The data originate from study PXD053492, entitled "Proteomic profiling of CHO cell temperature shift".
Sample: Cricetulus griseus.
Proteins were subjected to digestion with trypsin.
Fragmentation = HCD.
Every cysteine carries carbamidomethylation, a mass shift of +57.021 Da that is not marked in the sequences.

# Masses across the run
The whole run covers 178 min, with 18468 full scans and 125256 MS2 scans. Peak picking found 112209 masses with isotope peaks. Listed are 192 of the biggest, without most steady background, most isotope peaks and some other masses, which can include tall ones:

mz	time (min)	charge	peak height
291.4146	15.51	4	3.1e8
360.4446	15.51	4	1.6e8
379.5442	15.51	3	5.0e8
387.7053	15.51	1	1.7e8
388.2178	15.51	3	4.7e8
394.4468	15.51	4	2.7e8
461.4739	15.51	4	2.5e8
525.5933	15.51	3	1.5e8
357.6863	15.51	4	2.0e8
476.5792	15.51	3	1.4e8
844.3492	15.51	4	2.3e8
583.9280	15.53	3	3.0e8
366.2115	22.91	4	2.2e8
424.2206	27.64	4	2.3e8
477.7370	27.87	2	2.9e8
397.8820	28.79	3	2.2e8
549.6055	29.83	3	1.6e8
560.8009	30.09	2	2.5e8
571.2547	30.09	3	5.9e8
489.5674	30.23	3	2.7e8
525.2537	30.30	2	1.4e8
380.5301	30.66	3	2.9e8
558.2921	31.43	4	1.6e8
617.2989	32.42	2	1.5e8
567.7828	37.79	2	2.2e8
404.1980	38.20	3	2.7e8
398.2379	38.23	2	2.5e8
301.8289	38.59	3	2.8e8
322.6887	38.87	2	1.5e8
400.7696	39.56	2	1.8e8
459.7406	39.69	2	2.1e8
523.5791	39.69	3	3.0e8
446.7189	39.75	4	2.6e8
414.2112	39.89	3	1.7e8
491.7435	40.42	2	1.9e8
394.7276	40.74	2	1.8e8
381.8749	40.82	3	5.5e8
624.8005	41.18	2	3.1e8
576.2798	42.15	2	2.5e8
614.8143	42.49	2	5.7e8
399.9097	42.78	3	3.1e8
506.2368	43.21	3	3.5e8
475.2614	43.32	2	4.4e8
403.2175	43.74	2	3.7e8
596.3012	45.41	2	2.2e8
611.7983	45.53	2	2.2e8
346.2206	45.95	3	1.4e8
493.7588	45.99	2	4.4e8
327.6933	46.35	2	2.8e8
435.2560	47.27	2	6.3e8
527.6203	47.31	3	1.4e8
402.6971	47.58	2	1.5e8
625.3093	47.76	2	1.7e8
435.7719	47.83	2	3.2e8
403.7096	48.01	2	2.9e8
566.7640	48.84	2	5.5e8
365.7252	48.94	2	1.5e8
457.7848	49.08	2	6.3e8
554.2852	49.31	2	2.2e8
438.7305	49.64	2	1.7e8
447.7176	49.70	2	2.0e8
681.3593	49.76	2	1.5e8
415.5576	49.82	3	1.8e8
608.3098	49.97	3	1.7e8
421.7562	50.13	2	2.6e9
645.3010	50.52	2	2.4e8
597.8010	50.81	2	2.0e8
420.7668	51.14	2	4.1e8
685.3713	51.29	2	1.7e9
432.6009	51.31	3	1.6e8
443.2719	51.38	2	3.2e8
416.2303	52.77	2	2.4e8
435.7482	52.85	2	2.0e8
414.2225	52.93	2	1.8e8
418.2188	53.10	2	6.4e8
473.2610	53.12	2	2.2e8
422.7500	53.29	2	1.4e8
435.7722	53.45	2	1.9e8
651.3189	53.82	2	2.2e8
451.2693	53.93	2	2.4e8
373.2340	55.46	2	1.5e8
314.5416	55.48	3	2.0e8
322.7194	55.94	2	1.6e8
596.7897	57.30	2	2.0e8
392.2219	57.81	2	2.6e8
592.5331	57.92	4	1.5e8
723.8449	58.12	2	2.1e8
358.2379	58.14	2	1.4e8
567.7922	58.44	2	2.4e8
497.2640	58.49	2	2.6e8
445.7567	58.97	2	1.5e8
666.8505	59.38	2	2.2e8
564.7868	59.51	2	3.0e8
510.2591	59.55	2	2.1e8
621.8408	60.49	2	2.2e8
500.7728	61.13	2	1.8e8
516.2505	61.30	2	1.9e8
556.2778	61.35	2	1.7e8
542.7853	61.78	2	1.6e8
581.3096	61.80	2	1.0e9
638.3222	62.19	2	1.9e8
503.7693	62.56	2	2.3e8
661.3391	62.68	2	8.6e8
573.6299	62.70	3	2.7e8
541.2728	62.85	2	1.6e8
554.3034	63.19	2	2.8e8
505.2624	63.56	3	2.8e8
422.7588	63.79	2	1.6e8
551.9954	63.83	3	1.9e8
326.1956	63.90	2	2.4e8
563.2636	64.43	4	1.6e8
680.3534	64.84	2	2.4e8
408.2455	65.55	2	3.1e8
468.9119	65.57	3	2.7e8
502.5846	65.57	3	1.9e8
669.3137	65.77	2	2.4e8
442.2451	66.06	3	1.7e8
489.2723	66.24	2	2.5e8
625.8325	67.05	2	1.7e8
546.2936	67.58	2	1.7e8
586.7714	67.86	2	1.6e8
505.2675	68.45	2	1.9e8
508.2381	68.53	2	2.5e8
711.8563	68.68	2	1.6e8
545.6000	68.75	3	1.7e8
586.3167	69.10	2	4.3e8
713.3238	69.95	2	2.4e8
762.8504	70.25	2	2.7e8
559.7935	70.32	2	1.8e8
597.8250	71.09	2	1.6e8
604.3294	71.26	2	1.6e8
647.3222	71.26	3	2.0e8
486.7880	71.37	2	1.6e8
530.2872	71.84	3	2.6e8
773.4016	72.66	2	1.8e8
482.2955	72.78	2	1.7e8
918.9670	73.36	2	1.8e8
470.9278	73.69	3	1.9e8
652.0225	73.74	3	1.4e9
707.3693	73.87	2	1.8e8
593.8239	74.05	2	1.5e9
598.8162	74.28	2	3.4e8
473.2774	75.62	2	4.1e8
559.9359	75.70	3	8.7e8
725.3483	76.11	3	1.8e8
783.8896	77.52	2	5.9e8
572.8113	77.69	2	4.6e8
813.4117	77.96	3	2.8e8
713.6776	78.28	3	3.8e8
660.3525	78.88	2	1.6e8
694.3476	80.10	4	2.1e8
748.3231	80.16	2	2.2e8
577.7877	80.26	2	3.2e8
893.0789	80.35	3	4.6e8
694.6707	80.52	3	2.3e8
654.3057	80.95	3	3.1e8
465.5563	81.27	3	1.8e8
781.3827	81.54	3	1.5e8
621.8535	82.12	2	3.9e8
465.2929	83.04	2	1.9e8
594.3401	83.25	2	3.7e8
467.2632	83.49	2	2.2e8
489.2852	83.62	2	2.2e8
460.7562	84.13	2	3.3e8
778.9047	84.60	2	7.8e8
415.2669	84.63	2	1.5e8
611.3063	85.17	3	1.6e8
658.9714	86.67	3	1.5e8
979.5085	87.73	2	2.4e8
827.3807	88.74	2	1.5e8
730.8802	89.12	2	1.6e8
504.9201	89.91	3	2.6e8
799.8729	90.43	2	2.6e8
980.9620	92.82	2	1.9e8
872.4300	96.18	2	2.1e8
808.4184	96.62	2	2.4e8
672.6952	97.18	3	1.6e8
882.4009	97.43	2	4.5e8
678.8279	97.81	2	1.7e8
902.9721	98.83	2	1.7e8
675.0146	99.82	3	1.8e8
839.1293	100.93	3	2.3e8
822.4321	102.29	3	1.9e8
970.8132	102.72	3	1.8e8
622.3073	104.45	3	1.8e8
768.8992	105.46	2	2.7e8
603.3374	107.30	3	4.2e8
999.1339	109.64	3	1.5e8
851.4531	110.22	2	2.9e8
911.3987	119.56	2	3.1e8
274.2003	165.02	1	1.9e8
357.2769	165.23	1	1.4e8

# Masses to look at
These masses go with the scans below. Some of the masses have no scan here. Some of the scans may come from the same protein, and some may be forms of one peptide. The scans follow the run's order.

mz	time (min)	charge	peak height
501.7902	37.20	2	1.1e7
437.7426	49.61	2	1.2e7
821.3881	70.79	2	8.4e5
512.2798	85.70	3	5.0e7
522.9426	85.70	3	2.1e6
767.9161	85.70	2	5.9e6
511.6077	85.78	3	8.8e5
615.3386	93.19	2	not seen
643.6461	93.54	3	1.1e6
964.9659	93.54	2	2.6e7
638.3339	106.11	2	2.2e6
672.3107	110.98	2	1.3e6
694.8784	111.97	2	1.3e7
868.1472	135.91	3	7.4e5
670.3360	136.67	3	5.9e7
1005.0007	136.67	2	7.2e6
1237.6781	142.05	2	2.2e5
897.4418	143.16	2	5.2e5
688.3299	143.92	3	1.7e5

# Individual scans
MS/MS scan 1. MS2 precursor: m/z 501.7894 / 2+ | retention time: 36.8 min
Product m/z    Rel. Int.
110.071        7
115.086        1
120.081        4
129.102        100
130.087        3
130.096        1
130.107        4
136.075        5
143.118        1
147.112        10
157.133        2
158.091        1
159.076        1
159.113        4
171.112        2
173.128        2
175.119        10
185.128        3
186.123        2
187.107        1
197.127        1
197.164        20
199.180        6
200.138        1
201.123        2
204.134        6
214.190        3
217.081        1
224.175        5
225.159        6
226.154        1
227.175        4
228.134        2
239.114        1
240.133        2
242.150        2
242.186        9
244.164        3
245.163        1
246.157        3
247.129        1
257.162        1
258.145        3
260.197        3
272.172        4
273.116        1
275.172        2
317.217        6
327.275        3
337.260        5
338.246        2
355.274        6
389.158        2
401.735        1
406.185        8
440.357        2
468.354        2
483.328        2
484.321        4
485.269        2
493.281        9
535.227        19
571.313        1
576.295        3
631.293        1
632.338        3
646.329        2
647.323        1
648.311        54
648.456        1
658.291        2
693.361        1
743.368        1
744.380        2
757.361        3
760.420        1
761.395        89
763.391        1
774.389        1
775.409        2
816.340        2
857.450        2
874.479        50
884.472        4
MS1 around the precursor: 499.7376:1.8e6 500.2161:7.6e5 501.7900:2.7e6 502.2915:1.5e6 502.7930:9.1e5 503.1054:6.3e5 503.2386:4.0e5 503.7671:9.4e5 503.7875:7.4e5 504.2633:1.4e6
Call: KLILECAR
Match probability: 0.99
Peak assignments: 761.395: y6 | 648.311: y5 | 874.479: y7 | 535.227: y4 | 175.119: y1 | 242.186: b2 | 493.281: parent-NH3(2+) | 406.185: y3 | 225.159: b2-NH3 | 199.180: internal LI-CO | 224.175: b2-H2O | 337.260: b3-H2O | 227.175: internal LI | 327.275: a3 | 246.157: y2 | 214.190: a2 | 468.354: b4 | 389.158: y3-NH3 | 338.246: b3-NH3 | 857.450: y7-NH3 | 440.357: a4 | 158.091: y1-NH3

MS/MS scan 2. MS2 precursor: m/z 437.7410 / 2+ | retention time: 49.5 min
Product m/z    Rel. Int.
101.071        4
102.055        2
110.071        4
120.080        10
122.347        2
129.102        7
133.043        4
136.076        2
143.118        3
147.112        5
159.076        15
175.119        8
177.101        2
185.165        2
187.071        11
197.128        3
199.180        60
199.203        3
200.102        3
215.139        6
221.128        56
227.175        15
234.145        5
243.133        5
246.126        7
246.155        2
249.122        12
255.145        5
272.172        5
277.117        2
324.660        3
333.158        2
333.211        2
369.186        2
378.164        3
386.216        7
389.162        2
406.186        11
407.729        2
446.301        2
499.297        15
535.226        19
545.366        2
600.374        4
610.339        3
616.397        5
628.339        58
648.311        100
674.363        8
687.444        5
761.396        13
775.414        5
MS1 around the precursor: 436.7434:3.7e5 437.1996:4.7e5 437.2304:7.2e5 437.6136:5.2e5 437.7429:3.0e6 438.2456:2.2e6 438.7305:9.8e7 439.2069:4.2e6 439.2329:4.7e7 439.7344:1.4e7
Call: LILECAR
Match probability: 0.45
Not ruled out: LLLECAR 0.45; ILIECAR 0.10
The I/L forms fit the peaks equally well.
Peak assignments, taking the likeliest candidate: 648.311: y5 | 199.180: a2 | 535.226: y4 | 227.175: b2 | 761.396: y6 | 406.186: y3 | 175.119: y1 | 215.139: internal LE-CO | 243.133: internal LE | 133.043: immonium C(cam) | 324.660: y5(2+) | 246.155: y2 | 102.055: immonium E | 389.162: y3-NH3
Probable co-eluting peptide: TFEINPR, 2+, precursor 438.73. Ions: 249.122: b2 | 272.172: y2 | 378.164: b3 | 386.216: y3 | 499.297: y4 | 628.339: y5

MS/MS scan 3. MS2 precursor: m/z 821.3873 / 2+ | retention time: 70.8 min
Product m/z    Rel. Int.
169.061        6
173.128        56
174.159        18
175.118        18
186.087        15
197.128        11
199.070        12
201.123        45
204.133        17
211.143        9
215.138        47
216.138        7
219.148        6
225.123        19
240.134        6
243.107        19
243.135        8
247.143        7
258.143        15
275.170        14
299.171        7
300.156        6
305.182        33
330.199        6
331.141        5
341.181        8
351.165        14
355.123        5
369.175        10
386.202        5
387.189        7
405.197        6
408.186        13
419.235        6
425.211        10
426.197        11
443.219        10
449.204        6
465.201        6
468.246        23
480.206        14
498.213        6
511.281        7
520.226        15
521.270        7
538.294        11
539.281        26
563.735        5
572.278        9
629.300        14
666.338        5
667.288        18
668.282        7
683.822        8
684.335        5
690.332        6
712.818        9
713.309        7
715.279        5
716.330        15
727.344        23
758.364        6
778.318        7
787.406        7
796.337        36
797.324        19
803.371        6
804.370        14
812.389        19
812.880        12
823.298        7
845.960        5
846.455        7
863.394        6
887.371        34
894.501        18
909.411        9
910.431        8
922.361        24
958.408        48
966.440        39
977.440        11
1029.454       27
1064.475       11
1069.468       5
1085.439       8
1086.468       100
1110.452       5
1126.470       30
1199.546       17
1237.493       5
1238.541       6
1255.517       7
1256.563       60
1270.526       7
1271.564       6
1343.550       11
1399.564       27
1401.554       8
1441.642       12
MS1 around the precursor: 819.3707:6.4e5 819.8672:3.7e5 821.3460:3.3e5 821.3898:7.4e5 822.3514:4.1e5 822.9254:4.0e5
Call: SLGQGLGAACGMAYTGK
Match probability: 0.99
Peak assignments: 1086.468: y11 | 1256.563: y13 | 173.128: a2 | 958.408: y9 | 201.123: b2 | 887.371: y8 | 305.182: y3 | 1029.454: y10 | 539.281: y5 | 468.246: y4 | 727.344: y7 | 812.389: parent-H2O(2+) | 243.107: internal GQG | 1199.546: y12 | 204.133: y2 | 186.087: internal GQ | 258.143: b3 | 812.880: parent-NH3(2+) | 1441.642: y15 | 426.197: b5-NH3 | 538.294: b6-H2O | 443.219: b5 | 369.175: b4-NH3 | 425.211: b5-H2O | 712.818: y15-NH3(2+) | 683.822: y14-H2O(2+) | 521.270: y5-H2O | 299.171: internal LGQ | 240.134: b3-H2O | 386.202: b4

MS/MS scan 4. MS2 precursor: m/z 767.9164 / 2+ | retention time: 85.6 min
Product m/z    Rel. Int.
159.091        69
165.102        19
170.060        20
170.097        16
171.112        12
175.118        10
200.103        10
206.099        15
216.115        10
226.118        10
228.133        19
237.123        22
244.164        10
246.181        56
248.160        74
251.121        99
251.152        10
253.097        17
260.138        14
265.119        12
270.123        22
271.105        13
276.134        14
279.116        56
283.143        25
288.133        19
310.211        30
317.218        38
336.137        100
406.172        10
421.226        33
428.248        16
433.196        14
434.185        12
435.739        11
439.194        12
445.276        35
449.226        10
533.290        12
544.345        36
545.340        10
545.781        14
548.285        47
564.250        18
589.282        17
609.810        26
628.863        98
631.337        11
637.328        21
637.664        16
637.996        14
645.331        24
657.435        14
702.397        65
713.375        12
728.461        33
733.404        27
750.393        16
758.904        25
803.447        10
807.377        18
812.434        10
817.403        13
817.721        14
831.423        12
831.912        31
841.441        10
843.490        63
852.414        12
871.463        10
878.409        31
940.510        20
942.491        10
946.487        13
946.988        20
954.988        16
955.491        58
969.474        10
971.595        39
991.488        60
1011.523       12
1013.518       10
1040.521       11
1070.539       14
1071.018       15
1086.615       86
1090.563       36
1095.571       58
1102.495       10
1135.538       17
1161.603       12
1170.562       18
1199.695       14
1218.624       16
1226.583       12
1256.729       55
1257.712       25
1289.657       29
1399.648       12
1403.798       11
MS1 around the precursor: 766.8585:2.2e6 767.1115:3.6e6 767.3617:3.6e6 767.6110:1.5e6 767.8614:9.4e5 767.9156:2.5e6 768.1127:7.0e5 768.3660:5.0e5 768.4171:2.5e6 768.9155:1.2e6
Call: MFGIDKDAIVQAVK
Match probability: 0.99
Peak assignments: 336.137: b3 | 251.121: a2 | 628.863: y12(2+) | 1086.615: y10 | 702.397: y13(2+) | 843.490: y8 | 991.488: b9 | 246.181: y2 | 279.116: b2 | 1256.729: y12 | 971.595: y9 | 317.218: y3 | 544.345: y5 | 1090.563: b10 | 445.276: y4 | 728.461: y7 | 421.226: a4 | 878.409: b8 | 1289.657: b12 | 609.810: b11(2+) | 758.904: parent-H2O(2+) | 645.331: b12(2+) | 228.133: internal VQ | 564.250: b5 | 807.377: b7 | 1218.624: b11 | 428.248: y4-NH3 | 657.435: y6 | 545.781: b10(2+) | 1199.695: y11 | 171.112: internal GI | 1403.798: y13 | 449.226: b4 | 200.103: internal QA

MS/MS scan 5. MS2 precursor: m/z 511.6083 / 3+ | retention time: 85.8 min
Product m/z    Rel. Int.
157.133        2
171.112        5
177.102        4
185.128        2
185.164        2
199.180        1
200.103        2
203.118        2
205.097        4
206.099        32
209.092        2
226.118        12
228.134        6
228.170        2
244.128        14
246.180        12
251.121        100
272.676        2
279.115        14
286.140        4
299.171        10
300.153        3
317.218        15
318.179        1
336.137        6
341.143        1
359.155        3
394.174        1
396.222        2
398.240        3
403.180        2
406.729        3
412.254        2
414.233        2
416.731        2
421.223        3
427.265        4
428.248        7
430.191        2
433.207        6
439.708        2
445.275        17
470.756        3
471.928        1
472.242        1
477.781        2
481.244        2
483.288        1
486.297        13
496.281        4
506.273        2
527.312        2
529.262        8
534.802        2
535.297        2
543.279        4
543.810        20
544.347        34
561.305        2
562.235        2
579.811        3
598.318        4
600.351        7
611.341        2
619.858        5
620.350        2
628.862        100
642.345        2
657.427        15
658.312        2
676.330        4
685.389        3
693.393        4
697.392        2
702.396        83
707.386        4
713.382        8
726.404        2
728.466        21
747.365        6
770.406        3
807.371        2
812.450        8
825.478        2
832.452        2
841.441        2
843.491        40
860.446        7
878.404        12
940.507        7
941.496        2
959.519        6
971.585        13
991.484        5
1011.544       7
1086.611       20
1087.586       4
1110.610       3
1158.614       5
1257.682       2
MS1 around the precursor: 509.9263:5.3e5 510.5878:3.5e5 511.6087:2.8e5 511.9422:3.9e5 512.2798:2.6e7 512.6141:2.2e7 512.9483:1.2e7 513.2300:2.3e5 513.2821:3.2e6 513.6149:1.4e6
Call: not identified

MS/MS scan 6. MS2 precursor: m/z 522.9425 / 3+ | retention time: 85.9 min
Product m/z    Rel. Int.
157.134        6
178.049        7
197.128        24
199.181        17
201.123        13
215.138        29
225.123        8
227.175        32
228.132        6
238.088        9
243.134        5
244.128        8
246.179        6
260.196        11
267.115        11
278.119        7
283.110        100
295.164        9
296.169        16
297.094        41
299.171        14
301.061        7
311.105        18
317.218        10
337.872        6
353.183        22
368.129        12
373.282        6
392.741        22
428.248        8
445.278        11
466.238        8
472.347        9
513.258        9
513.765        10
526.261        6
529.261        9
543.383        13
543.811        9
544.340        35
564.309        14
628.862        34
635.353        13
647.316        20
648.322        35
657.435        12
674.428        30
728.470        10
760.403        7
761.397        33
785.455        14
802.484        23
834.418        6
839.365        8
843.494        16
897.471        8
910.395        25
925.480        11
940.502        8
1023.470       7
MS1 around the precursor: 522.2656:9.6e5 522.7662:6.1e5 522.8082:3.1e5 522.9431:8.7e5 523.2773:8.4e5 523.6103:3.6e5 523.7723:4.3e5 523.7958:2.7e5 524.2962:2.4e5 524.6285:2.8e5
Against scan 4, this peptide measures about 31.99 Da heavier. The peaks in common include that scan's y2, y3, y4, y5, y6, y7, y8 and y12(2+). Moved by the same mass: that scan's b2 to 311.105, b3 to 368.129, b7 to 839.365, b8 to 910.395, b9 to 1023.470.
Call: M(+31.99)FGIDKDAIVQAVK
Match probability: 0.85
Peak assignments: 283.110: a2 | 544.340: y5 | 628.862: y12(2+) | 910.395: b8 | 311.105: b2 | 843.494: y8 | 299.171: internal VQA | 368.129: b3 | 657.435: y6 | 445.278: y4 | 728.470: y7 | 317.218: y3 | 543.811: y10(2+) | 428.248: y4-NH3 | 839.365: b7 | 1023.470: b9 | 246.179: y2

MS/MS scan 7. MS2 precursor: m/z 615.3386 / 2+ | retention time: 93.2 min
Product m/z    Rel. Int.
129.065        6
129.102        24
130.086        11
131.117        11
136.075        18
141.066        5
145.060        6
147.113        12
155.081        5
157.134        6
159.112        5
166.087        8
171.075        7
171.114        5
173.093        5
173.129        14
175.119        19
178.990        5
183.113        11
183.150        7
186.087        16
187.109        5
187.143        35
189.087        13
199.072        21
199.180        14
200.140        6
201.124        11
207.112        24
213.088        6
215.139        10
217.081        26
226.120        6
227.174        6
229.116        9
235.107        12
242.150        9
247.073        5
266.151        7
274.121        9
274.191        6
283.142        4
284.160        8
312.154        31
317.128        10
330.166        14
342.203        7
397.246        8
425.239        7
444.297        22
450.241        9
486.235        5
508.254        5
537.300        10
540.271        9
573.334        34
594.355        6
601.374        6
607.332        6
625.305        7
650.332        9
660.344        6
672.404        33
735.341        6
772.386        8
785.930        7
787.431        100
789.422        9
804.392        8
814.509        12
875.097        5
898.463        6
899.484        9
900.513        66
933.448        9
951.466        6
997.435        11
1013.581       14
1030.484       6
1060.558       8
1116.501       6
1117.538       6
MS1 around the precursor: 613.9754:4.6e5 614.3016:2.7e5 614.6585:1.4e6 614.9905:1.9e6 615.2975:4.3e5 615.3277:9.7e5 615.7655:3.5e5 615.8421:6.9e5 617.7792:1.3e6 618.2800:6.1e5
Call: ESIIDVEGIVR
Match probability: 0.99
Peak assignments: 787.431: y7 | 900.513: y8 | 573.334: y5 | 672.404: y6 | 312.154: b3-H2O | 217.081: b2 | 444.297: y4 | 199.072: b2-H2O | 175.119: y1 | 173.129: internal SI-CO | 330.166: b3 | 199.180: internal II-CO | 189.087: a2 | 201.124: internal SI | 183.113: internal SI-H2O | 229.116: internal ID | 540.271: b5-H2O | 425.239: b4-H2O | 342.203: internal IID | 227.174: internal II | 274.191: y2 | 171.114: internal GI

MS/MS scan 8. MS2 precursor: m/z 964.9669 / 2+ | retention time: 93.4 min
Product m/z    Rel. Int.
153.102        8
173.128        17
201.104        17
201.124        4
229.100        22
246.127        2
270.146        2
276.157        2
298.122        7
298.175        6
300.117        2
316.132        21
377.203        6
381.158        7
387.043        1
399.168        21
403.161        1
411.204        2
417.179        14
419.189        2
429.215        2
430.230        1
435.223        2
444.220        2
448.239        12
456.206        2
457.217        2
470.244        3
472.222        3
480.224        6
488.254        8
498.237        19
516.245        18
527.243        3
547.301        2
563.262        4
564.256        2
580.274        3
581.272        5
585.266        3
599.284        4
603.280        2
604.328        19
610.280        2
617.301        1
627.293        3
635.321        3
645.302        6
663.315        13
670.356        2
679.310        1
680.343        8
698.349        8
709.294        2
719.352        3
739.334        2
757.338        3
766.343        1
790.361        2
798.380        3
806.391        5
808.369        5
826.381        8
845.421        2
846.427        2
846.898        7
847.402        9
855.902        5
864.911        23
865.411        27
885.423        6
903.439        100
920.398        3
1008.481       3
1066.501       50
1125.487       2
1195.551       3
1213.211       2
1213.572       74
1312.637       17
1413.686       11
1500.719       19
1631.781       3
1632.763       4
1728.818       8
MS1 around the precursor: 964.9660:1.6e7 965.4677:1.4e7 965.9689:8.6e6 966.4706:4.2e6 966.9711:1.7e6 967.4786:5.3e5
Call: SIPMSTVFYPSDGVATEK
Match probability: 0.99
Peak assignments: 903.439: y9 | 1213.572: y11 | 1066.501: y10 | 865.411: y16(2+) 13C | 864.911: y16(2+) | 229.100: internal PM | 316.132: internal PMS | 1500.719: y14 | 498.237: b5-H2O | 604.328: y6 | 516.245: b5 | 1312.637: y12 | 173.128: a2 | 201.104: internal PM-CO | 417.179: internal PMST | 663.315: internal PMSTVF | 448.239: y4 | 1413.686: y13 | 488.254: a5 | 698.349: b7-H2O | 1728.818: y16 | 298.122: internal PMS-H2O | 298.175: b3 | 377.203: y3 | 885.423: y9-H2O | 855.902: y16-H2O(2+) | 806.391: y8 | 201.124: b2 | 599.284: b6-H2O | 527.243: internal PSDGVA | 1631.781: y15 | 719.352: y7 | 1195.551: y11-H2O | 1008.481: b9-H2O | 411.204: b4-H2O | 429.215: b4 | 846.427: b8-H2O 13C | 456.206: internal PSDGV | 845.421: b8-H2O | 276.157: y2 | 547.301: y5 | 435.223: internal STVF | 300.117: internal PSD | 617.301: b6 | 430.230: y4-H2O

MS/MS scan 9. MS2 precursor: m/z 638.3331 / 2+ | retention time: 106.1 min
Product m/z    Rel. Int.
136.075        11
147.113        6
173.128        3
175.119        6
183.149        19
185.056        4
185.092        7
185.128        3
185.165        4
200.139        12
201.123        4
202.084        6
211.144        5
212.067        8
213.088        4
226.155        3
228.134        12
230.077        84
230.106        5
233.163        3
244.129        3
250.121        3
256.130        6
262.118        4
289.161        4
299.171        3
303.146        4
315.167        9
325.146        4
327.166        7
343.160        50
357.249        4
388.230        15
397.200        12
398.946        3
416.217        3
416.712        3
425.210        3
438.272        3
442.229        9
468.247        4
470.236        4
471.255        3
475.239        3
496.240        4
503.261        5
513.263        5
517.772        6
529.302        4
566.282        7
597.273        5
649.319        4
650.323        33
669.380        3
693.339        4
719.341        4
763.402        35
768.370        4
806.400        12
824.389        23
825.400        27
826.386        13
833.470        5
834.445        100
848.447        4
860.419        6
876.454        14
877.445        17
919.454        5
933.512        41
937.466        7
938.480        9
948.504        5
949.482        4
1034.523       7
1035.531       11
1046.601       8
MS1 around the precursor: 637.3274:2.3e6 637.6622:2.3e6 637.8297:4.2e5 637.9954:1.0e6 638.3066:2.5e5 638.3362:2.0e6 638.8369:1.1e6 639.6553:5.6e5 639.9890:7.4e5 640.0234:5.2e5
Call: DNLVAIFDVNR
Match probability: 0.99
Peak assignments: 834.445: y7 | 230.077: b2 | 343.160: b3 | 933.512: y8 | 763.402: y6 | 650.323: y5 | 388.230: y3 | 228.134: internal NL | 200.139: internal NL-CO | 315.167: a3 | 442.229: b4 | 212.067: b2-H2O | 1046.601: y9 | 175.119: y1 | 202.084: a2 | 513.263: b5 | 503.261: y4 | 496.240: b5-NH3 | 289.161: y2 | 325.146: b3-H2O | 185.128: internal AI

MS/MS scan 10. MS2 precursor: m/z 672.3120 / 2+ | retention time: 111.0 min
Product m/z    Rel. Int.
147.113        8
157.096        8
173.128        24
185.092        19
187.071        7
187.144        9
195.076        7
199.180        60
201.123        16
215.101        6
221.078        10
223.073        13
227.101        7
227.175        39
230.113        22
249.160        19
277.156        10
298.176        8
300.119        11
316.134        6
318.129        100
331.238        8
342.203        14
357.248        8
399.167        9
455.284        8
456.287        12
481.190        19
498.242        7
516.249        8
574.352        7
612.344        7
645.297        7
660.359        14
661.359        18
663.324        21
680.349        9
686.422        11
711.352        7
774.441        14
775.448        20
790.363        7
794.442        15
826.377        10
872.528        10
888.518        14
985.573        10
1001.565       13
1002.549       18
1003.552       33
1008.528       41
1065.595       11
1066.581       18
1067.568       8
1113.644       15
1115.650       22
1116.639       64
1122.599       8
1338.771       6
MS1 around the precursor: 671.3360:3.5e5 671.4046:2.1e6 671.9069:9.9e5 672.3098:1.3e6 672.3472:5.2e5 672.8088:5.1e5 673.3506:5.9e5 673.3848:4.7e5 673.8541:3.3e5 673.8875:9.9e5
Compared with scan 8, this peptide measures about 585.31 Da lighter. Recurring here: that scan's b2, b3 and b5. Shifted by that mass: that scan's y8 to 221.078 (y2 here), y9 to 318.129 (y3 here), y10 to 481.190 (y4 here).
Call: SIPMSTVFYPSD
Match probability: 0.99
Peak assignments: 318.129: y3 | 173.128: a2 | 481.190: y4 | 201.123: b2 | 300.119: y3-H2O | 221.078: y2 | 298.176: b3 | 516.249: b5 | 498.242: b5-H2O | 316.134: internal PMS

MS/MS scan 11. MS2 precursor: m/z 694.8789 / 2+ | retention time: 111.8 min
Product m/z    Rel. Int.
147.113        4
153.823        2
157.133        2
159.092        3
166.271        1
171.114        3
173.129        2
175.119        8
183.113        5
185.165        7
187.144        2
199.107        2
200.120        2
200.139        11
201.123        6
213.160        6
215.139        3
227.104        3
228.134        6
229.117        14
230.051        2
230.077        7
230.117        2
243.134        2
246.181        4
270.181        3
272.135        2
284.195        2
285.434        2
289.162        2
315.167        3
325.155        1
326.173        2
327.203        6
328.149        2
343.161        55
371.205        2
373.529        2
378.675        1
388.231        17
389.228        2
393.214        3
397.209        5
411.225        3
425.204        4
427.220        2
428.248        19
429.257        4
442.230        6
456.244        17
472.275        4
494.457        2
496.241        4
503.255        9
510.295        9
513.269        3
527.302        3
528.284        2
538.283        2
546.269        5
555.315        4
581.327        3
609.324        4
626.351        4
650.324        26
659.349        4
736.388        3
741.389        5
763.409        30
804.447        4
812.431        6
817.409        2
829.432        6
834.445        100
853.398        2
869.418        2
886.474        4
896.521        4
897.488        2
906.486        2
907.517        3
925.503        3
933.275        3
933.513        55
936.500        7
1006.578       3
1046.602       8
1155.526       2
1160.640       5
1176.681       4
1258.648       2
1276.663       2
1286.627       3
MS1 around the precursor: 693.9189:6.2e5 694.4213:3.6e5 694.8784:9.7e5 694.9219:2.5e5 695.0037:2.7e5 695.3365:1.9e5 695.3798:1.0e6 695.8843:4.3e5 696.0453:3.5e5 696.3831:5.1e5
Compared with scan 9, this peptide measures about 113.09 Da heavier. The peaks in common include scan 9's y2, y3, y4, y5, y6, y7, y8 and y9. Moved by the same mass: scan 9's b2 to 343.161 (b3 here), b3 to 456.244 (b4 here), b4 to 555.315 (b5 here), b5 to 626.351 (b6 here).
Call: LDNLVAIFDVNR
Match probability: 0.99
Peak assignments: 834.445: y7 | 343.161: b3 | 933.513: y8 | 763.409: y6 | 650.324: y5 | 428.248: a4 | 456.244: b4 | 388.231: y3 | 229.117: b2 | 200.139: internal NL-CO | 503.255: y4 | 1046.602: y9 | 175.119: y1 | 230.077: internal DN | 185.165: internal LV-CO | 228.134: internal NL | 213.160: internal LV | 201.123: a2 | 442.230: internal DNLV | 327.203: internal NLV | 1160.640: y10 | 555.315: b5 | 626.351: b6 | 609.324: b6-NH3 | 315.167: a3 | 171.114: internal VA | 538.283: b5-NH3 | 289.162: y2 | 1258.648: y11-NH3 | 272.135: y2-NH3 | 371.205: y3-NH3 | 284.195: internal LVA

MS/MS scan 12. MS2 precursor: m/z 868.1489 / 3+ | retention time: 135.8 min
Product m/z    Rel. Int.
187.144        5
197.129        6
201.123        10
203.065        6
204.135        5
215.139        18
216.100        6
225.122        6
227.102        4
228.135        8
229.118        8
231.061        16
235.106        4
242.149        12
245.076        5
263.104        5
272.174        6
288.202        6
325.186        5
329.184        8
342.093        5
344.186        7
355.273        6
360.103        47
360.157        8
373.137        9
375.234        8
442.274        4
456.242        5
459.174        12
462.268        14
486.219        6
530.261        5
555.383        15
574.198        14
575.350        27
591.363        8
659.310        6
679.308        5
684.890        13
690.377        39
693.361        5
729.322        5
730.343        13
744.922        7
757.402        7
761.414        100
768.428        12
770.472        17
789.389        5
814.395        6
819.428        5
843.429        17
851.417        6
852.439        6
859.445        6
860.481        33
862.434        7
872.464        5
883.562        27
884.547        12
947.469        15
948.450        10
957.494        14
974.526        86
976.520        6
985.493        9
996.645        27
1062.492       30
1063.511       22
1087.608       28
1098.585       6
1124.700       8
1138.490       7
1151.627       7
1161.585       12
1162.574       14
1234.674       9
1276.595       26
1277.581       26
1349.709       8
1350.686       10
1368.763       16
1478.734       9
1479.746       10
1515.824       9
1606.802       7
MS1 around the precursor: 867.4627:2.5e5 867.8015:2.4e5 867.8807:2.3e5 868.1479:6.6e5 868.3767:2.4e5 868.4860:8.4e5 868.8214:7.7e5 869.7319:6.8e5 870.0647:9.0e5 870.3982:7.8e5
Call: KIISLSQLLQEDFLNVADLSSLR
Match probability: 0.99
Peak assignments: 761.414: y7 | 974.526: y9 | 690.377: y6 | 860.481: y8 | 1087.608: y10 | 996.645: b9 | 883.562: b8 | 575.350: y5 | 770.472: b7 | 1368.763: b12 | 555.383: b5 | 957.494: y9-NH3 | 462.268: y4 | 684.890: b12(2+) | 242.149: internal QL | 1479.746: y13 13C | 201.123: internal IS | 1234.674: y11 | 373.137: internal QED | 1515.824: b13 | 1478.734: y13 | 1124.700: b10 | 228.135: internal LN | 1349.709: y12 | 375.234: y3 | 329.184: internal LSQ | 229.118: internal DL | 1606.802: y14 | 355.273: b3 | 288.202: y2 | 486.219: internal LQED | 245.076: internal ED | 263.104: internal DF | 235.106: internal DF-CO

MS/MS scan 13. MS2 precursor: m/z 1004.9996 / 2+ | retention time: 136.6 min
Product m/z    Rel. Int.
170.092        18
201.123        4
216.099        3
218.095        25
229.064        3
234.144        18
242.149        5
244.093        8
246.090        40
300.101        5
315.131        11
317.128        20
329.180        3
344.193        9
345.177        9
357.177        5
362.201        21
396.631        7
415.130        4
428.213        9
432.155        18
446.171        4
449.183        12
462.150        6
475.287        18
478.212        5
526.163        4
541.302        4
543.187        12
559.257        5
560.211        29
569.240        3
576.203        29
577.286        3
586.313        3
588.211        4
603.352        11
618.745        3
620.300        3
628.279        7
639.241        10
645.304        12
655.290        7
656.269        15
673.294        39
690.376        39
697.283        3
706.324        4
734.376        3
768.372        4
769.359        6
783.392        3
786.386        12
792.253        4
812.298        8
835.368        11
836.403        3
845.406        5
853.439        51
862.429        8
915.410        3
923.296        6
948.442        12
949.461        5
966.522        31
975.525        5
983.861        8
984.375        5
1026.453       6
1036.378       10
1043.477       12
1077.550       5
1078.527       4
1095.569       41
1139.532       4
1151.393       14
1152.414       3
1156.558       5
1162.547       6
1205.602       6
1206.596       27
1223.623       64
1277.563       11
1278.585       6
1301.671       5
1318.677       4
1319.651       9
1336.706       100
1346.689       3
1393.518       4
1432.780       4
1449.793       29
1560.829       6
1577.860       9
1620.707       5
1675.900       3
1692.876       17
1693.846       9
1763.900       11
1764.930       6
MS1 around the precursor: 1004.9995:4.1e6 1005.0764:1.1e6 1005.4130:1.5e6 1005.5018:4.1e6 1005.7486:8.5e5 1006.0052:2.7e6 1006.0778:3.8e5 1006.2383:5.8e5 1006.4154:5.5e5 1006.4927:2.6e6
Call: NMADQIIQEIYSQIQSK
Match probability: 0.99
Peak assignments: 1336.706: y11 | 1223.623: y10 | 853.439: y7 | 1095.569: y9 | 246.090: b2 | 673.294: b6 | 690.376: y6 | 966.522: y8 | 560.211: b5 | 1449.793: y12 | 1206.596: y10-NH3 | 218.095: a2 | 362.201: y3 | 317.128: b3 | 475.287: y4 | 432.155: b4 | 234.144: y2 | 1692.876: y14 | 656.269: b6-NH3 | 645.304: a6 | 1043.477: b9 | 786.386: b7 | 543.187: b5-NH3 | 315.131: internal ADQ | 603.352: y5 | 1763.900: y15 | 428.213: internal ADQI | 1577.860: y13 | 345.177: y3-NH3 | 344.193: y3-H2O | 244.093: internal DQ | 655.290: b6-H2O | 1205.602: y10-H2O | 1560.829: y13-NH3 | 1026.453: b9-NH3 | 769.359: b7-NH3 | 357.177: internal DQI | 242.149: internal QI | 1156.558: b10 | 1077.550: y9-H2O | 300.101: b3-NH3 | 1078.527: y9-NH3 | 1139.532: b10-NH3 | 768.372: b7-H2O | 446.171: internal MADQ | 415.130: b4-NH3 | 1432.780: y12-NH3 | 586.313: y5-NH3 | 229.064: b2-NH3 | 836.403: y7-NH3 | 216.099: internal SQ | 329.180: internal SQI

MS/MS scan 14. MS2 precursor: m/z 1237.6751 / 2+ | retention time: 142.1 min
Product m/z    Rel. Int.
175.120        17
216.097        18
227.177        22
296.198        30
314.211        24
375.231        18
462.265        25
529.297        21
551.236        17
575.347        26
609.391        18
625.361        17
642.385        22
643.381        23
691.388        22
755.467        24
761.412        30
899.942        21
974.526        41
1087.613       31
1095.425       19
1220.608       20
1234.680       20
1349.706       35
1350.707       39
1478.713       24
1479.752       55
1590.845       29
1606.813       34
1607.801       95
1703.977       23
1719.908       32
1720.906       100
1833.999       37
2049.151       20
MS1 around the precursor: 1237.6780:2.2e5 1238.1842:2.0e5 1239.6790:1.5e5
Compared with scan 12, the neutral mass is about 128.09 Da lighter. Shared peaks include that scan's y4, y5, y7, y9, y10, y11, y12 and y14. Moved by the same mass: scan 12's b3 to 227.177 (b2 here), b7 to 642.385 (b6 here), b8 to 755.467 (b7 here).
Call: IISLSQLLQEDFLNVADLSSLR
Match probability: 0.99
Peak assignments: 974.526: y9 | 1350.707: y12 13C | 1349.706: y12 | 1606.813: y14 | 1719.908: y15 | 1087.613: y10 | 761.412: y7 | 296.198: b3-H2O | 575.347: y5 | 462.265: y4 | 755.467: b7 | 314.211: b3 | 642.385: b6 | 227.177: b2 | 1234.680: y11 | 216.097: internal SQ | 375.231: y3 | 175.120: y1 | 625.361: b6-NH3

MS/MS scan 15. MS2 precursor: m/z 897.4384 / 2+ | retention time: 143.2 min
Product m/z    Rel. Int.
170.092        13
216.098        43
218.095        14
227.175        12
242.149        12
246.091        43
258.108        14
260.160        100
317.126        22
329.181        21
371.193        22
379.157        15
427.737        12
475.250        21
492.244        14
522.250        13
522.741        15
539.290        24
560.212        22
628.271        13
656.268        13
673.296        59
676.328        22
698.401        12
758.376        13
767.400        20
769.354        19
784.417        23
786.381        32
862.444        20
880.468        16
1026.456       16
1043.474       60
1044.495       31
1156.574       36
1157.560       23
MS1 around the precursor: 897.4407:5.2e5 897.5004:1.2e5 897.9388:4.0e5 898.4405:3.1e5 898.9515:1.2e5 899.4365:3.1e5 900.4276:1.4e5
Compared with scan 13, the neutral mass is about 215.12 Da lighter. Recurring here: that scan's b2, b3, b5, b6, b7, b9 and b10. Shifted by that mass: scan 13's y4 to 260.160 (y2 here), y6 to 475.250 (y4 here).
Call: NMADQIIQEIYSQIQ
Match probability: 0.99
Peak assignments: 260.160: y2 | 1043.474: b9 | 673.296: b6 | 246.091: b2 | 216.098: internal SQ | 1156.574: b10 | 786.381: b7 | 371.193: y3-NH3 | 317.126: b3 | 560.212: b5 | 329.181: internal SQI | 475.250: y4 | 769.354: b7-NH3 | 1026.456: b9-NH3 | 379.157: internal YSQ | 218.095: a2 | 492.244: internal IYSQ | 258.108: internal QE | 656.268: b6-NH3 | 227.175: internal II | 242.149: y2-H2O

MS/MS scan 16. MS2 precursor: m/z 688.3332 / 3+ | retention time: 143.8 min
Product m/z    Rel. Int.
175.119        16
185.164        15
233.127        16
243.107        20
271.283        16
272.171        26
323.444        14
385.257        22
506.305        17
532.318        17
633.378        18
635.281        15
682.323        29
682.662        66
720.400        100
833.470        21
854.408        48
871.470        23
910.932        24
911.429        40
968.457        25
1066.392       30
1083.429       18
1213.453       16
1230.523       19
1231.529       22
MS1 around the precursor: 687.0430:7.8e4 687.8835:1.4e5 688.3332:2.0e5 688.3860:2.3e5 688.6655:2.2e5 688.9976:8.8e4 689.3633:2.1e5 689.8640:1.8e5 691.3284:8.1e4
Call: QNLFQEADDFLSTFLPR with a sodium ion in place of a proton (+21.982 Da); the site is not settled
Match probability: 0.90
Peak assignments: 720.400: y6 | 682.662: parent-NH3(3+) | 854.408: y14(2+) | 911.429: y15(2+) 13C | 1066.392: b9-NH3 | 682.323: parent-H2O(3+) | 272.171: y2 | 910.932: y15(2+) | 385.257: y3 | 1231.529: b10 13C | 243.107: b2 | 1230.523: b10 | 633.378: y5 | 1083.429: b9 | 532.318: y4 | 1213.453: b10-NH3 | 175.119: y1

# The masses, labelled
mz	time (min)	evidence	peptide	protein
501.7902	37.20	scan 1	KLILECAR	Tkt
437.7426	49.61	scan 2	LILECAR (I or L uncertain)	Tkt
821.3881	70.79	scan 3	SLGQGLGAACGMAYTGK	Tkt
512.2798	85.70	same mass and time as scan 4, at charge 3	MFGIDKDAIVQAVK	Tkt
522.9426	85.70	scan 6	M(+31.99)FGIDKDAIVQAVK	Tkt
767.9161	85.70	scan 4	MFGIDKDAIVQAVK	Tkt
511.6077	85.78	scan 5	unassigned	-
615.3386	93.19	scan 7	ESIIDVEGIVR	Dars1
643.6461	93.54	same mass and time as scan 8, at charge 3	SIPMSTVFYPSDGVATEK	Tkt
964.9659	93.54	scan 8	SIPMSTVFYPSDGVATEK	Tkt
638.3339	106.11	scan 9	DNLVAIFDVNR	Tkt
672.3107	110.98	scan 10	SIPMSTVFYPSD	Tkt
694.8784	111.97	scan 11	LDNLVAIFDVNR	Tkt
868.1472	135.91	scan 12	KIISLSQLLQEDFLNVADLSSLR	Psme2
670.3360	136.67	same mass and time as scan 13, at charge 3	NMADQIIQEIYSQIQSK	Tkt
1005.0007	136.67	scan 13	NMADQIIQEIYSQIQSK	Tkt
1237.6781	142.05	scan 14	IISLSQLLQEDFLNVADLSSLR	Psme2
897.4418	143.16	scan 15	NMADQIIQEIYSQIQ	Tkt
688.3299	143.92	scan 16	QNLFQEADDFLSTFLPR with a sodium ion in place of a proton (+21.982 Da) (unlocalised)	Psme2

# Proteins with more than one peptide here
- Scans 1, 2, 3, 4, 6, 8, 9, 10, 11, 13 and 15: 10 peptides of Transketolase (Tkt, G3GUU5). These scans cover residues 124-140, 175-186, 265-281, 439-456, 543-550 and 604-617 of its 623 residues.
- Scans 12, 14 and 16: 3 peptides of Proteasome activator complex subunit 2 (Psme2, G3HDE3). These scans cover residues 22-61 of its 239 residues.